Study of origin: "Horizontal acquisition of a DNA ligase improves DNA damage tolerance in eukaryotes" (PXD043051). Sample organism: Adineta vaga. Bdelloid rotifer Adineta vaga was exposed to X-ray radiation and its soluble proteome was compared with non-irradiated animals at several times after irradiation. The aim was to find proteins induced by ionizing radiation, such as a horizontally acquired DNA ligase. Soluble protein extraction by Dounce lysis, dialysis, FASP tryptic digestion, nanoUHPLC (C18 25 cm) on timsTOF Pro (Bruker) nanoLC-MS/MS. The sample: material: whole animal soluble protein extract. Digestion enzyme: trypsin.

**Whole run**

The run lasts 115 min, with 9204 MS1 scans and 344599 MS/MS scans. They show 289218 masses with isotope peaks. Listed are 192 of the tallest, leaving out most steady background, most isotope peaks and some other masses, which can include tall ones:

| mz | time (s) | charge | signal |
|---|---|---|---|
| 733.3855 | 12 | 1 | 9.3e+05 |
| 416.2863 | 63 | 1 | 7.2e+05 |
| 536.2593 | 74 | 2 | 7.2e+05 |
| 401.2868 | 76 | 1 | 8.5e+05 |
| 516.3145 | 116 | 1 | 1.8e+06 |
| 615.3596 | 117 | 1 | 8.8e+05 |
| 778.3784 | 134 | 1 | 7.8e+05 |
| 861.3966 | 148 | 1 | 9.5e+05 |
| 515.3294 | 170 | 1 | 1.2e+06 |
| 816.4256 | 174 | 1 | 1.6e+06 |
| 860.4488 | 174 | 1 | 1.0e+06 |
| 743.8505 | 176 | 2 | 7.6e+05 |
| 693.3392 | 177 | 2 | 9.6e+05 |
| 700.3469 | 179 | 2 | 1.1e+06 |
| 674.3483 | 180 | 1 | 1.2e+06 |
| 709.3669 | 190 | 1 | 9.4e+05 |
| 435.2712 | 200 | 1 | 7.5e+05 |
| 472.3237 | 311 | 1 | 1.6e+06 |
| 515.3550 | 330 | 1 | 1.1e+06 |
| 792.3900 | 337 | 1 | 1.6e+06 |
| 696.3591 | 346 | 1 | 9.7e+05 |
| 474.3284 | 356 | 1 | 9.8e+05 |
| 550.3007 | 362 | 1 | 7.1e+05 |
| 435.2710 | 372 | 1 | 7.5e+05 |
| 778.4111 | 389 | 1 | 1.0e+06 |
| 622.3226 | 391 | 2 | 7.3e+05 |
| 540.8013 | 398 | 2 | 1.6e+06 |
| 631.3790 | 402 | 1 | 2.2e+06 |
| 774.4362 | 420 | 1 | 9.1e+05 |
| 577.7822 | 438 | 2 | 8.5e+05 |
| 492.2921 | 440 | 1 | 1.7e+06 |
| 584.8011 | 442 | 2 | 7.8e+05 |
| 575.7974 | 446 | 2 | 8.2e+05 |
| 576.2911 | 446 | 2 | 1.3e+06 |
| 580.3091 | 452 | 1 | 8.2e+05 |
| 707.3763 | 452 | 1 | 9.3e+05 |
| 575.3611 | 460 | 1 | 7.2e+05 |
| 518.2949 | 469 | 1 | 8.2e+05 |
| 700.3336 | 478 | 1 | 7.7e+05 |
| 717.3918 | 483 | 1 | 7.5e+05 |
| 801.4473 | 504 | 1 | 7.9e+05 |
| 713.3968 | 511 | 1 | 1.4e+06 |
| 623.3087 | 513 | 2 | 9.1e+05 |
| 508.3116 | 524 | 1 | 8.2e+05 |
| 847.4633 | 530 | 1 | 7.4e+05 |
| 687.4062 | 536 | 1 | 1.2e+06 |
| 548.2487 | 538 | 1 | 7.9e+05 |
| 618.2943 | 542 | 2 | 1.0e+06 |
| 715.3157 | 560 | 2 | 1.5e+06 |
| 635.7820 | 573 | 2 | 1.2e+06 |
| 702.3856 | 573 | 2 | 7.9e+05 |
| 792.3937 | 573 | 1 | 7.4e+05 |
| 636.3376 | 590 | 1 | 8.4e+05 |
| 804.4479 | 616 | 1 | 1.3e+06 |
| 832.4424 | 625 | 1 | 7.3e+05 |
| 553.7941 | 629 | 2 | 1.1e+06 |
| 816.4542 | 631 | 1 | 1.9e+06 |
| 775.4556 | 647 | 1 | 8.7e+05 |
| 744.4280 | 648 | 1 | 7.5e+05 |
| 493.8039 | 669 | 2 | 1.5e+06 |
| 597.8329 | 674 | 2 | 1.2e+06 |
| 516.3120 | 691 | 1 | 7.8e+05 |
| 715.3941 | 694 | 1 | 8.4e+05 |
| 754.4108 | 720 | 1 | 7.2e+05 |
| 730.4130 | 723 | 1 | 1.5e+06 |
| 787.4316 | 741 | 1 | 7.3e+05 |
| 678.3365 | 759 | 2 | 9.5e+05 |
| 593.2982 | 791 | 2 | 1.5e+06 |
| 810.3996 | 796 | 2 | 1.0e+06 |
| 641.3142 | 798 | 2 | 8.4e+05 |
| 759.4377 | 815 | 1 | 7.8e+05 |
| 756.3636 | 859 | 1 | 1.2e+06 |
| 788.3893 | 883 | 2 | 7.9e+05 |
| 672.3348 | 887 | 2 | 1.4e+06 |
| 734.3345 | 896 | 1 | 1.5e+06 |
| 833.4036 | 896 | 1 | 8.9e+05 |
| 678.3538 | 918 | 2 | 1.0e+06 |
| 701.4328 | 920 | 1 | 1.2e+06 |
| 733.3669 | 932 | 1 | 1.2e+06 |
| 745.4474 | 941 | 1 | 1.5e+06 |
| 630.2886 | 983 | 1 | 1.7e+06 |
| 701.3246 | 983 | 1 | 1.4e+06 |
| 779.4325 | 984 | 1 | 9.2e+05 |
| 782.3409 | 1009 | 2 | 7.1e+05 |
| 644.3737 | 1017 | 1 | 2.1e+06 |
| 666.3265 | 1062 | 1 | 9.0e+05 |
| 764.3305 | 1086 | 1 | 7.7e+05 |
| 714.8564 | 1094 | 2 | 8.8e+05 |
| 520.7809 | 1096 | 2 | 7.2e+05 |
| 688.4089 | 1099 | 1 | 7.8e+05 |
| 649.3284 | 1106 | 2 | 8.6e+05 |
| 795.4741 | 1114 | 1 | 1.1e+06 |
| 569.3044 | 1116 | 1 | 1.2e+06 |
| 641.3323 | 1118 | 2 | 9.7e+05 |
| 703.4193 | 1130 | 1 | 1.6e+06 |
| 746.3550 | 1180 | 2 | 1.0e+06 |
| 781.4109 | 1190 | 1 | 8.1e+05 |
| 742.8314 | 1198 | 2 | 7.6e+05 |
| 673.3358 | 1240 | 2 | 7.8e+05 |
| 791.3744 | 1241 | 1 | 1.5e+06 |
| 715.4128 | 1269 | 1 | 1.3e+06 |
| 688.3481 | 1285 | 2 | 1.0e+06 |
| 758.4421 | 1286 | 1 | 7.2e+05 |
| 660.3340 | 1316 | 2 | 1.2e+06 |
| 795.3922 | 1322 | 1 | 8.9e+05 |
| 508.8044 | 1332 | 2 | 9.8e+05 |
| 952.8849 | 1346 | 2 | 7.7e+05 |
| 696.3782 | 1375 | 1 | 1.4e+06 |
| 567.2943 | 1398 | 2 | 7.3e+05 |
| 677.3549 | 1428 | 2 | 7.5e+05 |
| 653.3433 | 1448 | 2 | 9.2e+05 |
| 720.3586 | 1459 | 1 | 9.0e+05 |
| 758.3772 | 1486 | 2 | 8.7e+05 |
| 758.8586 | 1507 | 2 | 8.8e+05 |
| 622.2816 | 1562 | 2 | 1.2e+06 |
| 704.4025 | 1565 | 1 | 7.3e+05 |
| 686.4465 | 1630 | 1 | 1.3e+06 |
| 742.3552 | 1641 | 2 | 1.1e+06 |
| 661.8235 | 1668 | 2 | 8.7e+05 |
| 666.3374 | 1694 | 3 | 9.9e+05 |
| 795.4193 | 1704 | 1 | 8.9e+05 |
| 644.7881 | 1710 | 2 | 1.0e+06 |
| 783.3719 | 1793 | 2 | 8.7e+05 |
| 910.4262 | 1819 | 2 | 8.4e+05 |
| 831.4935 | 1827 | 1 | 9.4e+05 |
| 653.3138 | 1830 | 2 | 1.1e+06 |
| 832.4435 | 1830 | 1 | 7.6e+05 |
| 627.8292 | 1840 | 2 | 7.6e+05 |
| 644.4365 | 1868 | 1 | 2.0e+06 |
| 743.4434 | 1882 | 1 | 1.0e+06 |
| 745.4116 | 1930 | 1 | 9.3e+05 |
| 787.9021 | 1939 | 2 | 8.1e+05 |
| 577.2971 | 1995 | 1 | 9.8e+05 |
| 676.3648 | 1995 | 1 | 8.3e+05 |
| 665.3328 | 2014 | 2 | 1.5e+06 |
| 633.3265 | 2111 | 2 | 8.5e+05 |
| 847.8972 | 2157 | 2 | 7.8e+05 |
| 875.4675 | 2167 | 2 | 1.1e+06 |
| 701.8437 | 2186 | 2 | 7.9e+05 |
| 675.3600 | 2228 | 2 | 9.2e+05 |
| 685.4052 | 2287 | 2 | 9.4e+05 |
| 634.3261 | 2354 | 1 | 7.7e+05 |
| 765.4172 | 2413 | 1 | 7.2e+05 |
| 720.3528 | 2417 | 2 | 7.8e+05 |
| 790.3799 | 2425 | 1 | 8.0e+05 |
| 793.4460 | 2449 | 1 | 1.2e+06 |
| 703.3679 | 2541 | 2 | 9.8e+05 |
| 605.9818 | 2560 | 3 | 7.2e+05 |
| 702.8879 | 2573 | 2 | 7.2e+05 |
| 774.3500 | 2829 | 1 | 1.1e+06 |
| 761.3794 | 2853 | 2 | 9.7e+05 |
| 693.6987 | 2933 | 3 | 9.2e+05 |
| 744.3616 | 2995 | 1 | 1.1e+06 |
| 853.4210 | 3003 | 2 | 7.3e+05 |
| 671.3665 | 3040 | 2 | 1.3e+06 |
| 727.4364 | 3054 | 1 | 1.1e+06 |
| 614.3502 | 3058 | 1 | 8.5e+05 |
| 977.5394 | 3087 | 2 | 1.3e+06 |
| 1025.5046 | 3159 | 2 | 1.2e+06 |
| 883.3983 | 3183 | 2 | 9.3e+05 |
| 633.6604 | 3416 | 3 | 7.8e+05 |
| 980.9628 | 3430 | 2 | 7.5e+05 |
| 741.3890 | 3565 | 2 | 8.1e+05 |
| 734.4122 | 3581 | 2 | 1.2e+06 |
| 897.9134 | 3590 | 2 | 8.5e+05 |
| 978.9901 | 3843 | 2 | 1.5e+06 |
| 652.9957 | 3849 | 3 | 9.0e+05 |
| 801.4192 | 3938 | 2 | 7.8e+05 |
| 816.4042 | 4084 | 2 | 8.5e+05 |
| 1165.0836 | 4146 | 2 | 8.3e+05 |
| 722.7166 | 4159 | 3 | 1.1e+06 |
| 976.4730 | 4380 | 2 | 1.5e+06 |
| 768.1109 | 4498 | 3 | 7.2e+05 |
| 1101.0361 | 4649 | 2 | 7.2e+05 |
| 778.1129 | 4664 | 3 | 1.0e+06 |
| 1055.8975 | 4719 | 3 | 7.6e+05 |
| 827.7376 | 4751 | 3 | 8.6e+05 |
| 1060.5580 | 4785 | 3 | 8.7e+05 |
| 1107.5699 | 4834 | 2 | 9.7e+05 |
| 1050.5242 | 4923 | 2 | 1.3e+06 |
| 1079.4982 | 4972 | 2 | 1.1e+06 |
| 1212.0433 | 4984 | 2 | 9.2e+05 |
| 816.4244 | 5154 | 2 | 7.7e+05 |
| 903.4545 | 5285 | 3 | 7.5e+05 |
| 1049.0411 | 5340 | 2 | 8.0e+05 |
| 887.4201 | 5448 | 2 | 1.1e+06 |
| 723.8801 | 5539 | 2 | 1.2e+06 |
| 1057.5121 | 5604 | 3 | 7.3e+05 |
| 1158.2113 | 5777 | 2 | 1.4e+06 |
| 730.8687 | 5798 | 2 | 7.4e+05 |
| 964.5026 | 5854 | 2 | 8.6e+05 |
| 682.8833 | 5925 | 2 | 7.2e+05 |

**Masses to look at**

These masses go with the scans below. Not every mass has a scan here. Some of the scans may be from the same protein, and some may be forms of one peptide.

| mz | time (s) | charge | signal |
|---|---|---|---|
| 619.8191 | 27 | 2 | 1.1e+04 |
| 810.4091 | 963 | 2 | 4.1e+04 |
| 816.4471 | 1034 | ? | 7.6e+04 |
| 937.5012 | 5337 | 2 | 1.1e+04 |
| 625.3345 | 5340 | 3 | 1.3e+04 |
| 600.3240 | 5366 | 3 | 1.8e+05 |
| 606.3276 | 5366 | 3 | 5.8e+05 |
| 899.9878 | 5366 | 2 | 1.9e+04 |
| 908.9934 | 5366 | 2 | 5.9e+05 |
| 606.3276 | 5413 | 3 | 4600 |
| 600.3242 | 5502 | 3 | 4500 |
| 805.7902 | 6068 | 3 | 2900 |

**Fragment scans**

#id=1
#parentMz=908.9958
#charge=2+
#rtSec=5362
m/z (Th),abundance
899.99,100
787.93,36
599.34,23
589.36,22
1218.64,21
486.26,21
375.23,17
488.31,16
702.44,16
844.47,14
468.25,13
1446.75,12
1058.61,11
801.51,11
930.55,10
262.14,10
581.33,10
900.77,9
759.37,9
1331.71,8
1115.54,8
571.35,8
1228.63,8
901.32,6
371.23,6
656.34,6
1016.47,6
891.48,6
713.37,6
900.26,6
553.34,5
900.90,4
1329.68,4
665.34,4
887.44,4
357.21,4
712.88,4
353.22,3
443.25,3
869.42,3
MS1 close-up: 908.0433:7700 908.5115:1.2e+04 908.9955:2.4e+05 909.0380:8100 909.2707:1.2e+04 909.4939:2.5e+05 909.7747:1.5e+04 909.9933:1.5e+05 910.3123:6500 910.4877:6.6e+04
Interpreted peaks: 262.14 -> y2, 375.23 -> y3, 488.31 -> y4, 589.36 -> y5, 702.44 -> y6, 801.51 -> y7, 930.55 -> y8, 1058.61 -> y9, 1218.64 -> y10, 1331.71 -> y11, 1446.75 -> y12, 787.93 -> y13++, 844.47 -> y14++, 371.23 -> b3, 486.26 -> b4, 599.34 -> b5, 759.37 -> b6, 887.44 -> b7, 1016.47 -> b8, 1115.54 -> b9, 1228.63 -> b10, 1329.68 -> b11, 665.34 -> b11++, 357.21 -> y3-H2O, 571.35 -> y5-H2O, 353.22 -> b3-H2O, 468.25 -> b4-H2O, 581.33 -> b5-H2O, 869.42 -> b7-H2O, 656.34 -> b11-H2O++, 712.88 -> b12-H2O++, 713.37 -> b12-NH3++, 899.99 -> precursor-H2O++, 443.25 -> int EVLT
Rank 1: ELKDIC[+57.0215]QEVLTLLDK
Reliability: firm
Protein: 14-3-3 domain-containing protein (BJG266_LOCUS13624, A0A814XEX3, Adineta steineri)

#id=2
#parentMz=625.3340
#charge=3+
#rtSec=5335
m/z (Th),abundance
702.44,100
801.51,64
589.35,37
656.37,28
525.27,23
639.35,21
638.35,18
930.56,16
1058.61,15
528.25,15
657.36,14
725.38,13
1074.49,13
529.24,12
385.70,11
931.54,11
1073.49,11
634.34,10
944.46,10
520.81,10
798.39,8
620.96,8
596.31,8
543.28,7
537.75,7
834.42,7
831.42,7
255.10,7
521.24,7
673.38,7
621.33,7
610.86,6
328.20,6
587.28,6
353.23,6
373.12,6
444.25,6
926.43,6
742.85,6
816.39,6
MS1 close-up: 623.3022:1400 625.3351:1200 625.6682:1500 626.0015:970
Compared with scan 1, the neutral mass is about 57.00 Da heavier. Shared peaks include that scan's y5, y6, y7, y8 and y9. Shifted by that mass: that scan's b6 to 816.39, b7 to 944.46, b8 to 1073.49.
Interpreted peaks: 589.35 -> y5, 702.44 -> y6, 801.51 -> y7, 930.56 -> y8, 1058.61 -> y9, 543.28 -> b4, 656.37 -> b5, 816.39 -> b6, 944.46 -> b7, 1073.49 -> b8, 520.81 -> y9-H2O++, 657.36 -> y11-H2O++, 525.27 -> b4-H2O, 638.35 -> b5-H2O, 798.39 -> b6-H2O, 926.43 -> b7-H2O, 528.25 -> b8-H2O++, 1074.49 -> b8 M+1
Rank 1: ELK[+57.0215]DIC[+57.0215]QEVLTLLDK
Reliability: tentative
Other candidates: [+57.0215]-ELKDIC[+57.0215]QEVLTLLDK (speculative)
Protein: 14-3-3 domain-containing protein (BJG266_LOCUS13624, A0A814XEX3, Adineta steineri), if the peptide is right

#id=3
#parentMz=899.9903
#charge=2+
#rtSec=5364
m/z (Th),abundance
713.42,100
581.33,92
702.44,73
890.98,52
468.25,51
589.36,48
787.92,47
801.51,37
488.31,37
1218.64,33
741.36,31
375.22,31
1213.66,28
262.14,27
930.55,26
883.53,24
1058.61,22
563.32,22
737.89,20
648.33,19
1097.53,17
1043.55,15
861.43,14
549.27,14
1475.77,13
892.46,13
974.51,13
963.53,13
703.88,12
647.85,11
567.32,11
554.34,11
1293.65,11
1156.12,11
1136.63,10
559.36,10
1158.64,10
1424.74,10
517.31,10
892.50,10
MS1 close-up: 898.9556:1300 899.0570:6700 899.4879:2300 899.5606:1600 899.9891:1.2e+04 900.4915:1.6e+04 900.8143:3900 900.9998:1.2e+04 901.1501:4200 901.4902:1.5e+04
Against scan 1, this peptide measures about 18.01 Da lighter. The peaks in common include that scan's y4, y5, y6, y7, y8, y9, y10 and y13++. Shifted by that mass: scan 1's b4 to 468.25, b5 to 581.33, b6 to 741.36, b9 to 1097.53.
Interpreted peaks: 262.14 -> y2, 375.22 -> y3, 488.31 -> y4, 589.36 -> y5, 702.44 -> y6, 801.51 -> y7, 930.55 -> y8, 1058.61 -> y9, 1218.64 -> y10, 787.92 -> y13++, 468.25 -> b4, 581.33 -> b5, 741.36 -> b6, 1097.53 -> b9, 549.27 -> b9++, 1424.74 -> b12, 563.32 -> b5-H2O, 1293.65 -> b11-H2O, 703.88 -> b12-H2O++, 890.98 -> precursor-H2O++
Rank 1: [-18.0106]-ELKDIC[+57.0215]QEVLTLLDK
Reliability: tentative
Protein: 14-3-3 domain-containing protein (BJG266_LOCUS13624, A0A814XEX3, Adineta steineri), if the peptide is right

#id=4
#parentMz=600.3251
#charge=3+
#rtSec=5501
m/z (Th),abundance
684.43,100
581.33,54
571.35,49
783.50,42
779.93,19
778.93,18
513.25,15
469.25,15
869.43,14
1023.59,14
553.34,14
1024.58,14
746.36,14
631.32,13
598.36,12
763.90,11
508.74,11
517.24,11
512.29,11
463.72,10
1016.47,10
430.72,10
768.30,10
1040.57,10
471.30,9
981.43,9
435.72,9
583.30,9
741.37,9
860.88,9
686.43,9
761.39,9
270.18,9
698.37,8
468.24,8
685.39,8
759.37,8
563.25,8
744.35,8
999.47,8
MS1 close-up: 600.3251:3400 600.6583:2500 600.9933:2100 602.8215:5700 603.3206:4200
Interpreted peaks: 571.35 -> y5, 684.43 -> y6, 783.50 -> y7, 778.93 -> y13++, 759.37 -> b6, 1016.47 -> b8, 508.74 -> b8++, 553.34 -> y5-H2O, 512.29 -> y9-NH3++, 468.24 -> b4-H2O, 581.33 -> b5-H2O, 741.37 -> b6-H2O, 869.43 -> b7-H2O, 517.24 -> int KDIC[+57.0215]
Rank 1: ELKDIC[+57.0215]QEVLT[-18.0106]LLDK
Reliability: speculative
Other candidates: ELKDIC[+57.0215]QEVLTLLD[-18.0106]K (speculative)
Protein: 14-3-3 domain-containing protein (BJG266_LOCUS13624, A0A814XEX3, Adineta steineri), if the peptide is right

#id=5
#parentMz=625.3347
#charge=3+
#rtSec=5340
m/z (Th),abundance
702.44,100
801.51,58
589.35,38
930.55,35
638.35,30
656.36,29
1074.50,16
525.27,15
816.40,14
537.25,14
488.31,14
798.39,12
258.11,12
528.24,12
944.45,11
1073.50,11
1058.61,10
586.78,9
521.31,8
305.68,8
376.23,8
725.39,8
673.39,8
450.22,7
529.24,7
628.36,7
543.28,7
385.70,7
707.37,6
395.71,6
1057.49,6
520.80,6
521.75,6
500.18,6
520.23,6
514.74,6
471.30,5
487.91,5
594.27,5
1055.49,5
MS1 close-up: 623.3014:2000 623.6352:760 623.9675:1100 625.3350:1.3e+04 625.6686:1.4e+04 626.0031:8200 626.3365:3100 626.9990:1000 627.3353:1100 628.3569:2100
Compared with scan 1, the neutral mass is about 57.01 Da heavier. Recurring here: scan 1's y4, y5, y6, y7, y8 and y9. Moved by the same mass: that scan's b5 to 656.36, b6 to 816.40, b7 to 944.45, b8 to 1073.50.
Interpreted peaks: 488.31 -> y4, 589.35 -> y5, 702.44 -> y6, 801.51 -> y7, 930.55 -> y8, 1058.61 -> y9, 543.28 -> b4, 656.36 -> b5, 816.40 -> b6, 944.45 -> b7, 1073.50 -> b8, 537.25 -> b8++, 586.78 -> b9++, 520.80 -> y9-H2O++, 525.27 -> b4-H2O, 638.35 -> b5-H2O, 798.39 -> b6-H2O, 1055.49 -> b8-H2O, 528.24 -> b8-H2O++, 628.36 -> a5, 258.11 -> int QE
Rank 1: ELK[+57.0215]DIC[+57.0215]QEVLTLLDK
Reliability: tentative
Protein: 14-3-3 domain-containing protein (BJG266_LOCUS13624, A0A814XEX3, Adineta steineri), if the peptide is right

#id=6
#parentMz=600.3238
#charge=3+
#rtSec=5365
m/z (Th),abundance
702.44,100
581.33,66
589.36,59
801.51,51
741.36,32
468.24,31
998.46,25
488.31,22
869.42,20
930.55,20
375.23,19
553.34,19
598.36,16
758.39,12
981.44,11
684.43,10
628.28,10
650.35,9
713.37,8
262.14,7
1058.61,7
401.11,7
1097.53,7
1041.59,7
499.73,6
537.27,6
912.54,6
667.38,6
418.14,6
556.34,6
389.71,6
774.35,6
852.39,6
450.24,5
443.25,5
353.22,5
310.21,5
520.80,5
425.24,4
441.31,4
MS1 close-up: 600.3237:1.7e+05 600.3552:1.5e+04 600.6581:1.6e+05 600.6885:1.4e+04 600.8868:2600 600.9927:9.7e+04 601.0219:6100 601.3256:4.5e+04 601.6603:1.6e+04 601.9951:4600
Against scan 1, this peptide measures about 18.03 Da lighter. The peaks in common include scan 1's y2, y3, y4, y5, y6, y7, y8 and y9. Shifted by that mass: scan 1's b6 to 741.36, b7 to 869.42, b8 to 998.46, b9 to 1097.53.
Interpreted peaks: 262.14 -> y2, 375.23 -> y3, 488.31 -> y4, 589.36 -> y5, 702.44 -> y6, 801.51 -> y7, 930.55 -> y8, 1058.61 -> y9, 353.22 -> b3, 468.24 -> b4, 581.33 -> b5, 741.36 -> b6, 869.42 -> b7, 998.46 -> b8, 499.73 -> b8++, 1097.53 -> b9, 684.43 -> y6-H2O, 912.54 -> y8-H2O, 1041.59 -> y9-NH3, 520.80 -> y9-H2O++, 450.24 -> b4-H2O, 852.39 -> b7-NH3, 981.44 -> b8-NH3, 553.34 -> a5, 713.37 -> a6, 418.14 -> int C[+57.0215]QE, 441.31 -> int LTLL, 443.25 -> int EVLT
Rank 1: [-18.0106]-ELKDIC[+57.0215]QEVLTLLDK
Reliability: fair
Protein: 14-3-3 domain-containing protein (BJG266_LOCUS13624, A0A814XEX3, Adineta steineri), if the peptide is right

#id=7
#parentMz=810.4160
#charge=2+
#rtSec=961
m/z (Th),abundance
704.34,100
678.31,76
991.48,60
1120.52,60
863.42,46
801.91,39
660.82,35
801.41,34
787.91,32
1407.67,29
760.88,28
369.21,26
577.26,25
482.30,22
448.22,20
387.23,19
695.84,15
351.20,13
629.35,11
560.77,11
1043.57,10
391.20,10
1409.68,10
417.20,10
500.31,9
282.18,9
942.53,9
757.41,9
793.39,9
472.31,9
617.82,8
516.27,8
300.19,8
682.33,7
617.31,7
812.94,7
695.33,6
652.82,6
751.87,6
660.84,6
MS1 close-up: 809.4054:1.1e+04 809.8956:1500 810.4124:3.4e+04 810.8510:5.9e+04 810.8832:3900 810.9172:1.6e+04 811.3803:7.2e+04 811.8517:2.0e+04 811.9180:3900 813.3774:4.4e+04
Interpreted peaks: 391.20 -> y3, 448.22 -> y4, 577.26 -> y5, 678.31 -> y6, 863.42 -> y7, 991.48 -> y8, 1120.52 -> y9, 560.77 -> y9++, 617.31 -> y10++, 660.82 -> y11++, 1407.67 -> y12, 704.34 -> y12++, 760.88 -> y13++, 300.19 -> b3, 387.23 -> b4, 500.31 -> b5, 629.35 -> b6, 757.41 -> b7, 942.53 -> b8, 1043.57 -> b9, 695.33 -> y12-H2O++, 695.84 -> y12-NH3++, 751.87 -> y13-H2O++, 282.18 -> b3-H2O, 369.21 -> b4-H2O, 482.30 -> b5-H2O, 472.31 -> a5, 801.41 -> precursor-H2O++, 801.91 -> precursor-NH3++, 417.20 -> int SSIE
Rank 1: VISSIEQK[+57.0215]TEGSER
Reliability: good
Protein: 14-3-3 domain-containing protein (BJG266_LOCUS13624, A0A814XEX3, Adineta steineri)

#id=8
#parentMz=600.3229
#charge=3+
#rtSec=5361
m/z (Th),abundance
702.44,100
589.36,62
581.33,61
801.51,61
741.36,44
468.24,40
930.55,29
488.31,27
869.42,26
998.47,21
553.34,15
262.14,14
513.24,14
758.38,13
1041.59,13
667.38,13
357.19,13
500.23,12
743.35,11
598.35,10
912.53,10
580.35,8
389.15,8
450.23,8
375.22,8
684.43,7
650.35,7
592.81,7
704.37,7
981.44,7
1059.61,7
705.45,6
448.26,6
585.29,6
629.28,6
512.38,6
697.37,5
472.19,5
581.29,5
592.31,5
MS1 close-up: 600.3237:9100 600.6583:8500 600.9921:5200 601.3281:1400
Compared with scan 1, this peptide measures about 18.03 Da lighter. Recurring here: scan 1's y2, y3, y4, y5, y6, y7 and y8. Moved by the same mass: scan 1's b6 to 741.36, b7 to 869.42.
Interpreted peaks: 262.14 -> y2, 375.22 -> y3, 488.31 -> y4, 589.36 -> y5, 702.44 -> y6, 801.51 -> y7, 930.55 -> y8, 468.24 -> b4, 581.33 -> b5, 741.36 -> b6, 869.42 -> b7, 998.47 -> b8, 684.43 -> y6-H2O, 912.53 -> y8-H2O, 1041.59 -> y9-NH3, 450.23 -> b4-H2O, 981.44 -> b8-NH3
Rank 1: [-18.0106]-ELKDIC[+57.0215]QEVLTLLDK
Reliability: fair
Protein: 14-3-3 domain-containing protein (BJG266_LOCUS13624, A0A814XEX3, Adineta steineri), if the peptide is right

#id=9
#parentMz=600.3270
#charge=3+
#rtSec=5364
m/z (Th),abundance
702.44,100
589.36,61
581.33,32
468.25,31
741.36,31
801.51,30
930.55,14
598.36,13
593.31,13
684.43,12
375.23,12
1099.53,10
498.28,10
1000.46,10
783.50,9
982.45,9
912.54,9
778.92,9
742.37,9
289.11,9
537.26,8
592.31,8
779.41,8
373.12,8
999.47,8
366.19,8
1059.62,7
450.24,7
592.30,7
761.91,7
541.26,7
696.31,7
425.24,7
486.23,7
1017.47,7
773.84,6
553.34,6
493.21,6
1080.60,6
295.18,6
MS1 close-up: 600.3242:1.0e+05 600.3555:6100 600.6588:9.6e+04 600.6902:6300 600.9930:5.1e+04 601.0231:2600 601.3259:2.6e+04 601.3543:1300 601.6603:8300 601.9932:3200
Against scan 1, the neutral mass is about 18.02 Da lighter. Shared peaks include scan 1's y5, y6, y7 and y8. Shifted by that mass, divided by the ion's charge: that scan's b4 to 468.25, b5 to 581.33, b6 to 741.36, y13++ to 778.92.
Interpreted peaks: 589.36 -> y5, 295.18 -> y5++, 702.44 -> y6, 801.51 -> y7, 930.55 -> y8, 778.92 -> y13++, 468.25 -> b4, 581.33 -> b5, 741.36 -> b6, 684.43 -> y6-H2O, 783.50 -> y7-H2O, 912.54 -> y8-H2O, 450.24 -> b4-H2O, 553.34 -> a5
Rank 1: ELKD[-18.0106]IC[+57.0215]QEVLTLLDK
Reliability: fair
Other candidates: E[-18.0106]LKDIC[+57.0215]QEVLTLLDK (speculative)
Protein: 14-3-3 domain-containing protein (BJG266_LOCUS13624, A0A814XEX3, Adineta steineri)

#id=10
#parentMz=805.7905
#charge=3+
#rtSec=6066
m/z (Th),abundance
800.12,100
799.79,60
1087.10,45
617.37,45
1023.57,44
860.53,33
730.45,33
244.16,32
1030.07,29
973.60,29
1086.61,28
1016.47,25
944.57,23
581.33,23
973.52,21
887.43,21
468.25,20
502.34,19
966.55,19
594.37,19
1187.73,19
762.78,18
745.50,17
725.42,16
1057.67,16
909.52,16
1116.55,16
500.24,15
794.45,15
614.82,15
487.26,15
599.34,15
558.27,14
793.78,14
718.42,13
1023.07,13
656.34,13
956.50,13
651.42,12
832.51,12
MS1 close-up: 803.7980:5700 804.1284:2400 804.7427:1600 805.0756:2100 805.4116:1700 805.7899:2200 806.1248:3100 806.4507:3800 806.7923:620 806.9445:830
Against scan 1, the neutral mass is about 598.37 Da heavier. Recurring here: scan 1's b5, b7 and b8. Shifted by that mass, divided by the ion's charge: that scan's y2 to 860.53 (y7 here), y3 to 973.60 (y8 here), y5 to 1187.73 (y10 here), y13++ to 1087.10 (y18++ here).
Interpreted peaks: 244.16 -> y2, 745.50 -> y6, 860.53 -> y7, 973.60 -> y8, 1187.73 -> y10, 594.37 -> y10++, 1023.07 -> y17++, 1087.10 -> y18++, 599.34 -> b5, 887.43 -> b7, 1016.47 -> b8, 558.27 -> b9++, 614.82 -> b10++, 973.52 -> b16++, 1030.07 -> b17++, 1086.61 -> b18++, 468.25 -> b4-H2O, 581.33 -> b5-H2O, 500.24 -> b8-NH3++, 656.34 -> b11-H2O++, 799.79 -> precursor-H2O+++, 800.12 -> precursor-NH3+++, 502.34 -> int KFLI
Rank 1: ELKDIC[+57.0215]QEVLTLLDKFLIPK
Reliability: firm
Protein: 14-3-3 domain-containing protein (BJG266_LOCUS13624, A0A814XEX3, Adineta steineri)

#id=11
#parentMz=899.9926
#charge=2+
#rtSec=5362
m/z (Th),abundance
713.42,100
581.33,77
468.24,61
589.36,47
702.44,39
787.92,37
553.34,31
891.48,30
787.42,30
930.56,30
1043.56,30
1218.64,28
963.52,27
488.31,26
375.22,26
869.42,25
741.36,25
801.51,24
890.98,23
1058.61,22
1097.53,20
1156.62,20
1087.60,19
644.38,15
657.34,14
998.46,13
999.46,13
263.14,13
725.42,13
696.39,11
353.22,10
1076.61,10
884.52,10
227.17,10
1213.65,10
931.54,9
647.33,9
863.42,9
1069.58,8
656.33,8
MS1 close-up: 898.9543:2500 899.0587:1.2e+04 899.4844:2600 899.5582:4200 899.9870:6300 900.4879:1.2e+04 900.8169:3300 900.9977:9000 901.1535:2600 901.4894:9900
Against scan 1, the neutral mass is about 18.01 Da lighter. Shared peaks include scan 1's y4, y5, y6, y7, y8, y9, y10 and y13++. Shifted by that mass: that scan's b3 to 353.22, b4 to 468.24, b5 to 581.33, b6 to 741.36, b7 to 869.42.
Interpreted peaks: 375.22 -> y3, 488.31 -> y4, 589.36 -> y5, 702.44 -> y6, 801.51 -> y7, 930.56 -> y8, 1058.61 -> y9, 1218.64 -> y10, 787.92 -> y13++, 353.22 -> b3, 468.24 -> b4, 581.33 -> b5, 741.36 -> b6, 869.42 -> b7, 998.46 -> b8, 1097.53 -> b9, 656.33 -> b11++, 647.33 -> b11-H2O++, 553.34 -> a5, 890.98 -> precursor-H2O++, 891.48 -> precursor-NH3++, 227.17 -> int LL, 999.46 -> b8 M+1
Rank 1: [-18.0106]-ELKDIC[+57.0215]QEVLTLLDK
Reliability: fair
Protein: 14-3-3 domain-containing protein (BJG266_LOCUS13624, A0A814XEX3, Adineta steineri), if the peptide is right

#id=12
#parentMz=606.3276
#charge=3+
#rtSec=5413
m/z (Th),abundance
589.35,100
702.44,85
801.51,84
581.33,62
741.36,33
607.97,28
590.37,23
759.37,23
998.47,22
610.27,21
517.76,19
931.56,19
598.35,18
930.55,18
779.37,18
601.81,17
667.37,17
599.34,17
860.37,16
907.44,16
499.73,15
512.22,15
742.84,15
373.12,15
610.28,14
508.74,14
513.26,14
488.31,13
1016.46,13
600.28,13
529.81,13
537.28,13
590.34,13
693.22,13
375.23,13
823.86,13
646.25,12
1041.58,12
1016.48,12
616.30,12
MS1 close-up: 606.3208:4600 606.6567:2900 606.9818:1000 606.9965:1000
The same neutral mass as scan 1, at another charge. Shared peaks include scan 1's b6, b8, y3, y4, y5, y6, y7 and y8.
Interpreted peaks: 375.23 -> y3, 488.31 -> y4, 589.35 -> y5, 702.44 -> y6, 801.51 -> y7, 930.55 -> y8, 529.81 -> y9++, 599.34 -> b5, 759.37 -> b6, 1016.48 -> b8, 508.74 -> b8++, 1041.58 -> y9-NH3, 581.33 -> b5-H2O, 741.36 -> b6-H2O, 998.47 -> b8-H2O, 499.73 -> b8-H2O++, 931.56 -> y8 M+1
Rank 1: ELKDIC[+57.0215]QEVLTLLDK
Reliability: firm
Protein: 14-3-3 domain-containing protein (BJG266_LOCUS13624, A0A814XEX3, Adineta steineri)

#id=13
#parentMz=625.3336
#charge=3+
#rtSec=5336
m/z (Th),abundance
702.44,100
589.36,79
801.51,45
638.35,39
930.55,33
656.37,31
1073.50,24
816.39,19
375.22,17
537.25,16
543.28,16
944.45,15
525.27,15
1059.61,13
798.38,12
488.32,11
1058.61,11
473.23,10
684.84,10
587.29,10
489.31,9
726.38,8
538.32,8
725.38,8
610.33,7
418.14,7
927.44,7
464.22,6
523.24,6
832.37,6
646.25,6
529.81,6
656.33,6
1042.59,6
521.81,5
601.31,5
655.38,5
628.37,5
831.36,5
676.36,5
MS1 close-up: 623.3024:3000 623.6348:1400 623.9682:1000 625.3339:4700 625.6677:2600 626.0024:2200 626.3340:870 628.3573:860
Against scan 1, the neutral mass is about 57.00 Da heavier. The peaks in common include scan 1's y3, y5, y6, y7, y8 and y9. Moved by the same mass: that scan's b6 to 816.39, b7 to 944.45.
Interpreted peaks: 375.22 -> y3, 589.36 -> y5, 702.44 -> y6, 801.51 -> y7, 930.55 -> y8, 1058.61 -> y9, 529.81 -> y9++, 543.28 -> b4, 656.37 -> b5, 816.39 -> b6, 944.45 -> b7, 1073.50 -> b8, 537.25 -> b8++, 601.31 -> y10-NH3++, 525.27 -> b4-H2O, 638.35 -> b5-H2O, 798.38 -> b6-H2O, 464.22 -> b7-NH3++, 684.84 -> b11-H2O++, 418.14 -> int C[+57.0215]QE, 1059.61 -> y9 M+1
Rank 1: ELK[+57.0215]DIC[+57.0215]QEVLTLLDK
Reliability: tentative
Other candidates: [+57.0215]-ELKDIC[+57.0215]QEVLTLLDK (speculative)
Protein: 14-3-3 domain-containing protein (BJG266_LOCUS13624, A0A814XEX3, Adineta steineri), if the peptide is right

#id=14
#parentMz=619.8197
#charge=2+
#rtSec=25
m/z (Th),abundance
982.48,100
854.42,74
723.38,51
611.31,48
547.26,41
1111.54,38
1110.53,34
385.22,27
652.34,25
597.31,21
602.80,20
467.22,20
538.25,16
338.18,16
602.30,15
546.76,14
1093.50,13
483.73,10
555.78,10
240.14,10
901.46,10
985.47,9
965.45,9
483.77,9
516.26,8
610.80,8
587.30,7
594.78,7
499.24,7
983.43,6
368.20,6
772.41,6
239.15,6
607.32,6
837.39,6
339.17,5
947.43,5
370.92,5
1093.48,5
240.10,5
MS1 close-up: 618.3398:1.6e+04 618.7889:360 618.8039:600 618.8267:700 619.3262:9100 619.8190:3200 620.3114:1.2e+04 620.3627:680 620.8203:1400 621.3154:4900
Interpreted peaks: 338.18 -> y2, 467.22 -> y3, 652.34 -> y4, 723.38 -> y5, 854.42 -> y6, 982.48 -> y7, 1110.53 -> y8, 555.78 -> y8++, 385.22 -> b3, 516.26 -> b4, 587.30 -> b5, 772.41 -> b6, 901.46 -> b7, 837.39 -> y6-NH3, 965.45 -> y7-NH3, 1093.50 -> y8-NH3, 546.76 -> y8-H2O++, 547.26 -> y8-NH3++, 239.15 -> b2-H2O, 368.20 -> b3-NH3, 499.24 -> b4-NH3, 610.80 -> precursor-H2O++, 611.31 -> precursor-NH3++, 1111.54 -> y8 M+1
Rank 1: KQQMAK[+57.0215]EYR
Reliability: good
Protein: 14-3-3 domain-containing protein (BJG266_LOCUS13624, A0A814XEX3, Adineta steineri)

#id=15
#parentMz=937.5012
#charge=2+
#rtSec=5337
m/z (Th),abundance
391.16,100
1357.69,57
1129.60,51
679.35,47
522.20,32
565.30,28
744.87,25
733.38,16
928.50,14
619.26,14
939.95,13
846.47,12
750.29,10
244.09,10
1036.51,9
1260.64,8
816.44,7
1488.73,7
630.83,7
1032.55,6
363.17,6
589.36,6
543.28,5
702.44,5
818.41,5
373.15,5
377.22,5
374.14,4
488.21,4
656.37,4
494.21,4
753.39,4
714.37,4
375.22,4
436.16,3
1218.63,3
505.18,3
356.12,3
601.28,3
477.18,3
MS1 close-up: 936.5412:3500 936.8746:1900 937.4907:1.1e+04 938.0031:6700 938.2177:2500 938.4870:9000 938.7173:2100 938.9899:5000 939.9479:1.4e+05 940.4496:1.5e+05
Interpreted peaks: 375.22 -> y3, 589.36 -> y5, 702.44 -> y6, 1218.63 -> y10, 816.44 -> y13++, 543.28 -> b4, 656.37 -> b5, 928.50 -> precursor-H2O++
Rank 1: ELK[+57.0215]DIC[+57.0215]QEVLTLLDK
Reliability: speculative
Protein: 14-3-3 domain-containing protein (BJG266_LOCUS13624, A0A814XEX3, Adineta steineri), if the peptide is right

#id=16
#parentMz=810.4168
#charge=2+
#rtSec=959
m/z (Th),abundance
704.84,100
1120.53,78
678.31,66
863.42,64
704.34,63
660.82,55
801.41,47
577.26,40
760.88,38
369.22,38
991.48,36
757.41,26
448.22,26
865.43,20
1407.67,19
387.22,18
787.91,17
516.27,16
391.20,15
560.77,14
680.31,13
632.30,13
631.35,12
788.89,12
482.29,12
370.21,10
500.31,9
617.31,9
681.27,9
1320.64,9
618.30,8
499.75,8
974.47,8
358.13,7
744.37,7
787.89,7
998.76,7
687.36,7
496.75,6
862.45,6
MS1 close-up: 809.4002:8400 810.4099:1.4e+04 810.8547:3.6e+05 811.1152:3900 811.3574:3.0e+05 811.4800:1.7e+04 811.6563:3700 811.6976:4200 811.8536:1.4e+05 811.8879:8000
Same precursor as scan 7 and at about the same time. Shared peaks include that scan's y8, y9, y9++, y10++, y11++, y12, y12++ and y13++.
Interpreted peaks: 391.20 -> y3, 448.22 -> y4, 577.26 -> y5, 678.31 -> y6, 863.42 -> y7, 991.48 -> y8, 1120.53 -> y9, 560.77 -> y9++, 617.31 -> y10++, 1320.64 -> y11, 660.82 -> y11++, 1407.67 -> y12, 704.34 -> y12++, 760.88 -> y13++, 387.22 -> b4, 500.31 -> b5, 757.41 -> b7, 974.47 -> y8-NH3, 369.22 -> b4-H2O, 482.29 -> b5-H2O, 801.41 -> precursor-H2O++, 704.84 -> y12++ M+1
Rank 1: VISSIEQK[+57.0215]TEGSER
Reliability: good
Protein: 14-3-3 domain-containing protein (BJG266_LOCUS13624, A0A814XEX3, Adineta steineri)

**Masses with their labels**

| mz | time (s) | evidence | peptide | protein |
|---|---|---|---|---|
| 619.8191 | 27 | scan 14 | KQQMAK[+57.0215]EYR | 14-3-3 domain-containing protein (A0A814XEX3) |
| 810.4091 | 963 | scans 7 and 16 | VISSIEQK[+57.0215]TEGSER | 14-3-3 domain-containing protein (A0A814XEX3) |
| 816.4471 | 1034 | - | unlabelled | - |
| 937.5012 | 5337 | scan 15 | ELK[+57.0215]DIC[+57.0215]QEVLTLLDK (only a guess) | 14-3-3 domain-containing protein (A0A814XEX3), if the peptide is right |
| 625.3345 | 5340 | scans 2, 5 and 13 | ELK[+57.0215]DIC[+57.0215]QEVLTLLDK (uncertain) | 14-3-3 domain-containing protein (A0A814XEX3), if the peptide is right |
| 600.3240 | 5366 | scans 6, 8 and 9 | ELKD[-18.0106]IC[+57.0215]QEVLTLLDK (site uncertain) | 14-3-3 domain-containing protein (A0A814XEX3) |
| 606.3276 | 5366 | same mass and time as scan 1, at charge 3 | ELKDIC[+57.0215]QEVLTLLDK | 14-3-3 domain-containing protein (A0A814XEX3) |
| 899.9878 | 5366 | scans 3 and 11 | [-18.0106]-ELKDIC[+57.0215]QEVLTLLDK (uncertain) | 14-3-3 domain-containing protein (A0A814XEX3), if the peptide is right |
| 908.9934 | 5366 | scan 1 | ELKDIC[+57.0215]QEVLTLLDK | 14-3-3 domain-containing protein (A0A814XEX3) |
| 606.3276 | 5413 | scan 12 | ELKDIC[+57.0215]QEVLTLLDK | 14-3-3 domain-containing protein (A0A814XEX3) |
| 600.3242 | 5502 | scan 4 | ELKDIC[+57.0215]QEVLT[-18.0106]LLDK (only a guess) | 14-3-3 domain-containing protein (A0A814XEX3), if the peptide is right |
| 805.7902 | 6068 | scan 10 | ELKDIC[+57.0215]QEVLTLLDKFLIPK | 14-3-3 domain-containing protein (A0A814XEX3) |

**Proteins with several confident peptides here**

- Scans 1, 7, 9, 10, 12, 14 and 16: 4 peptides of 14-3-3 domain-containing protein (BJG266_LOCUS13624, A0A814XEX3, Adineta steineri). These scans cover residues 62-84 and 90-109 of its 246 residues. Scans 2, 3, 4, 5, 6, 8, 11, 13 and 15 may belong here too.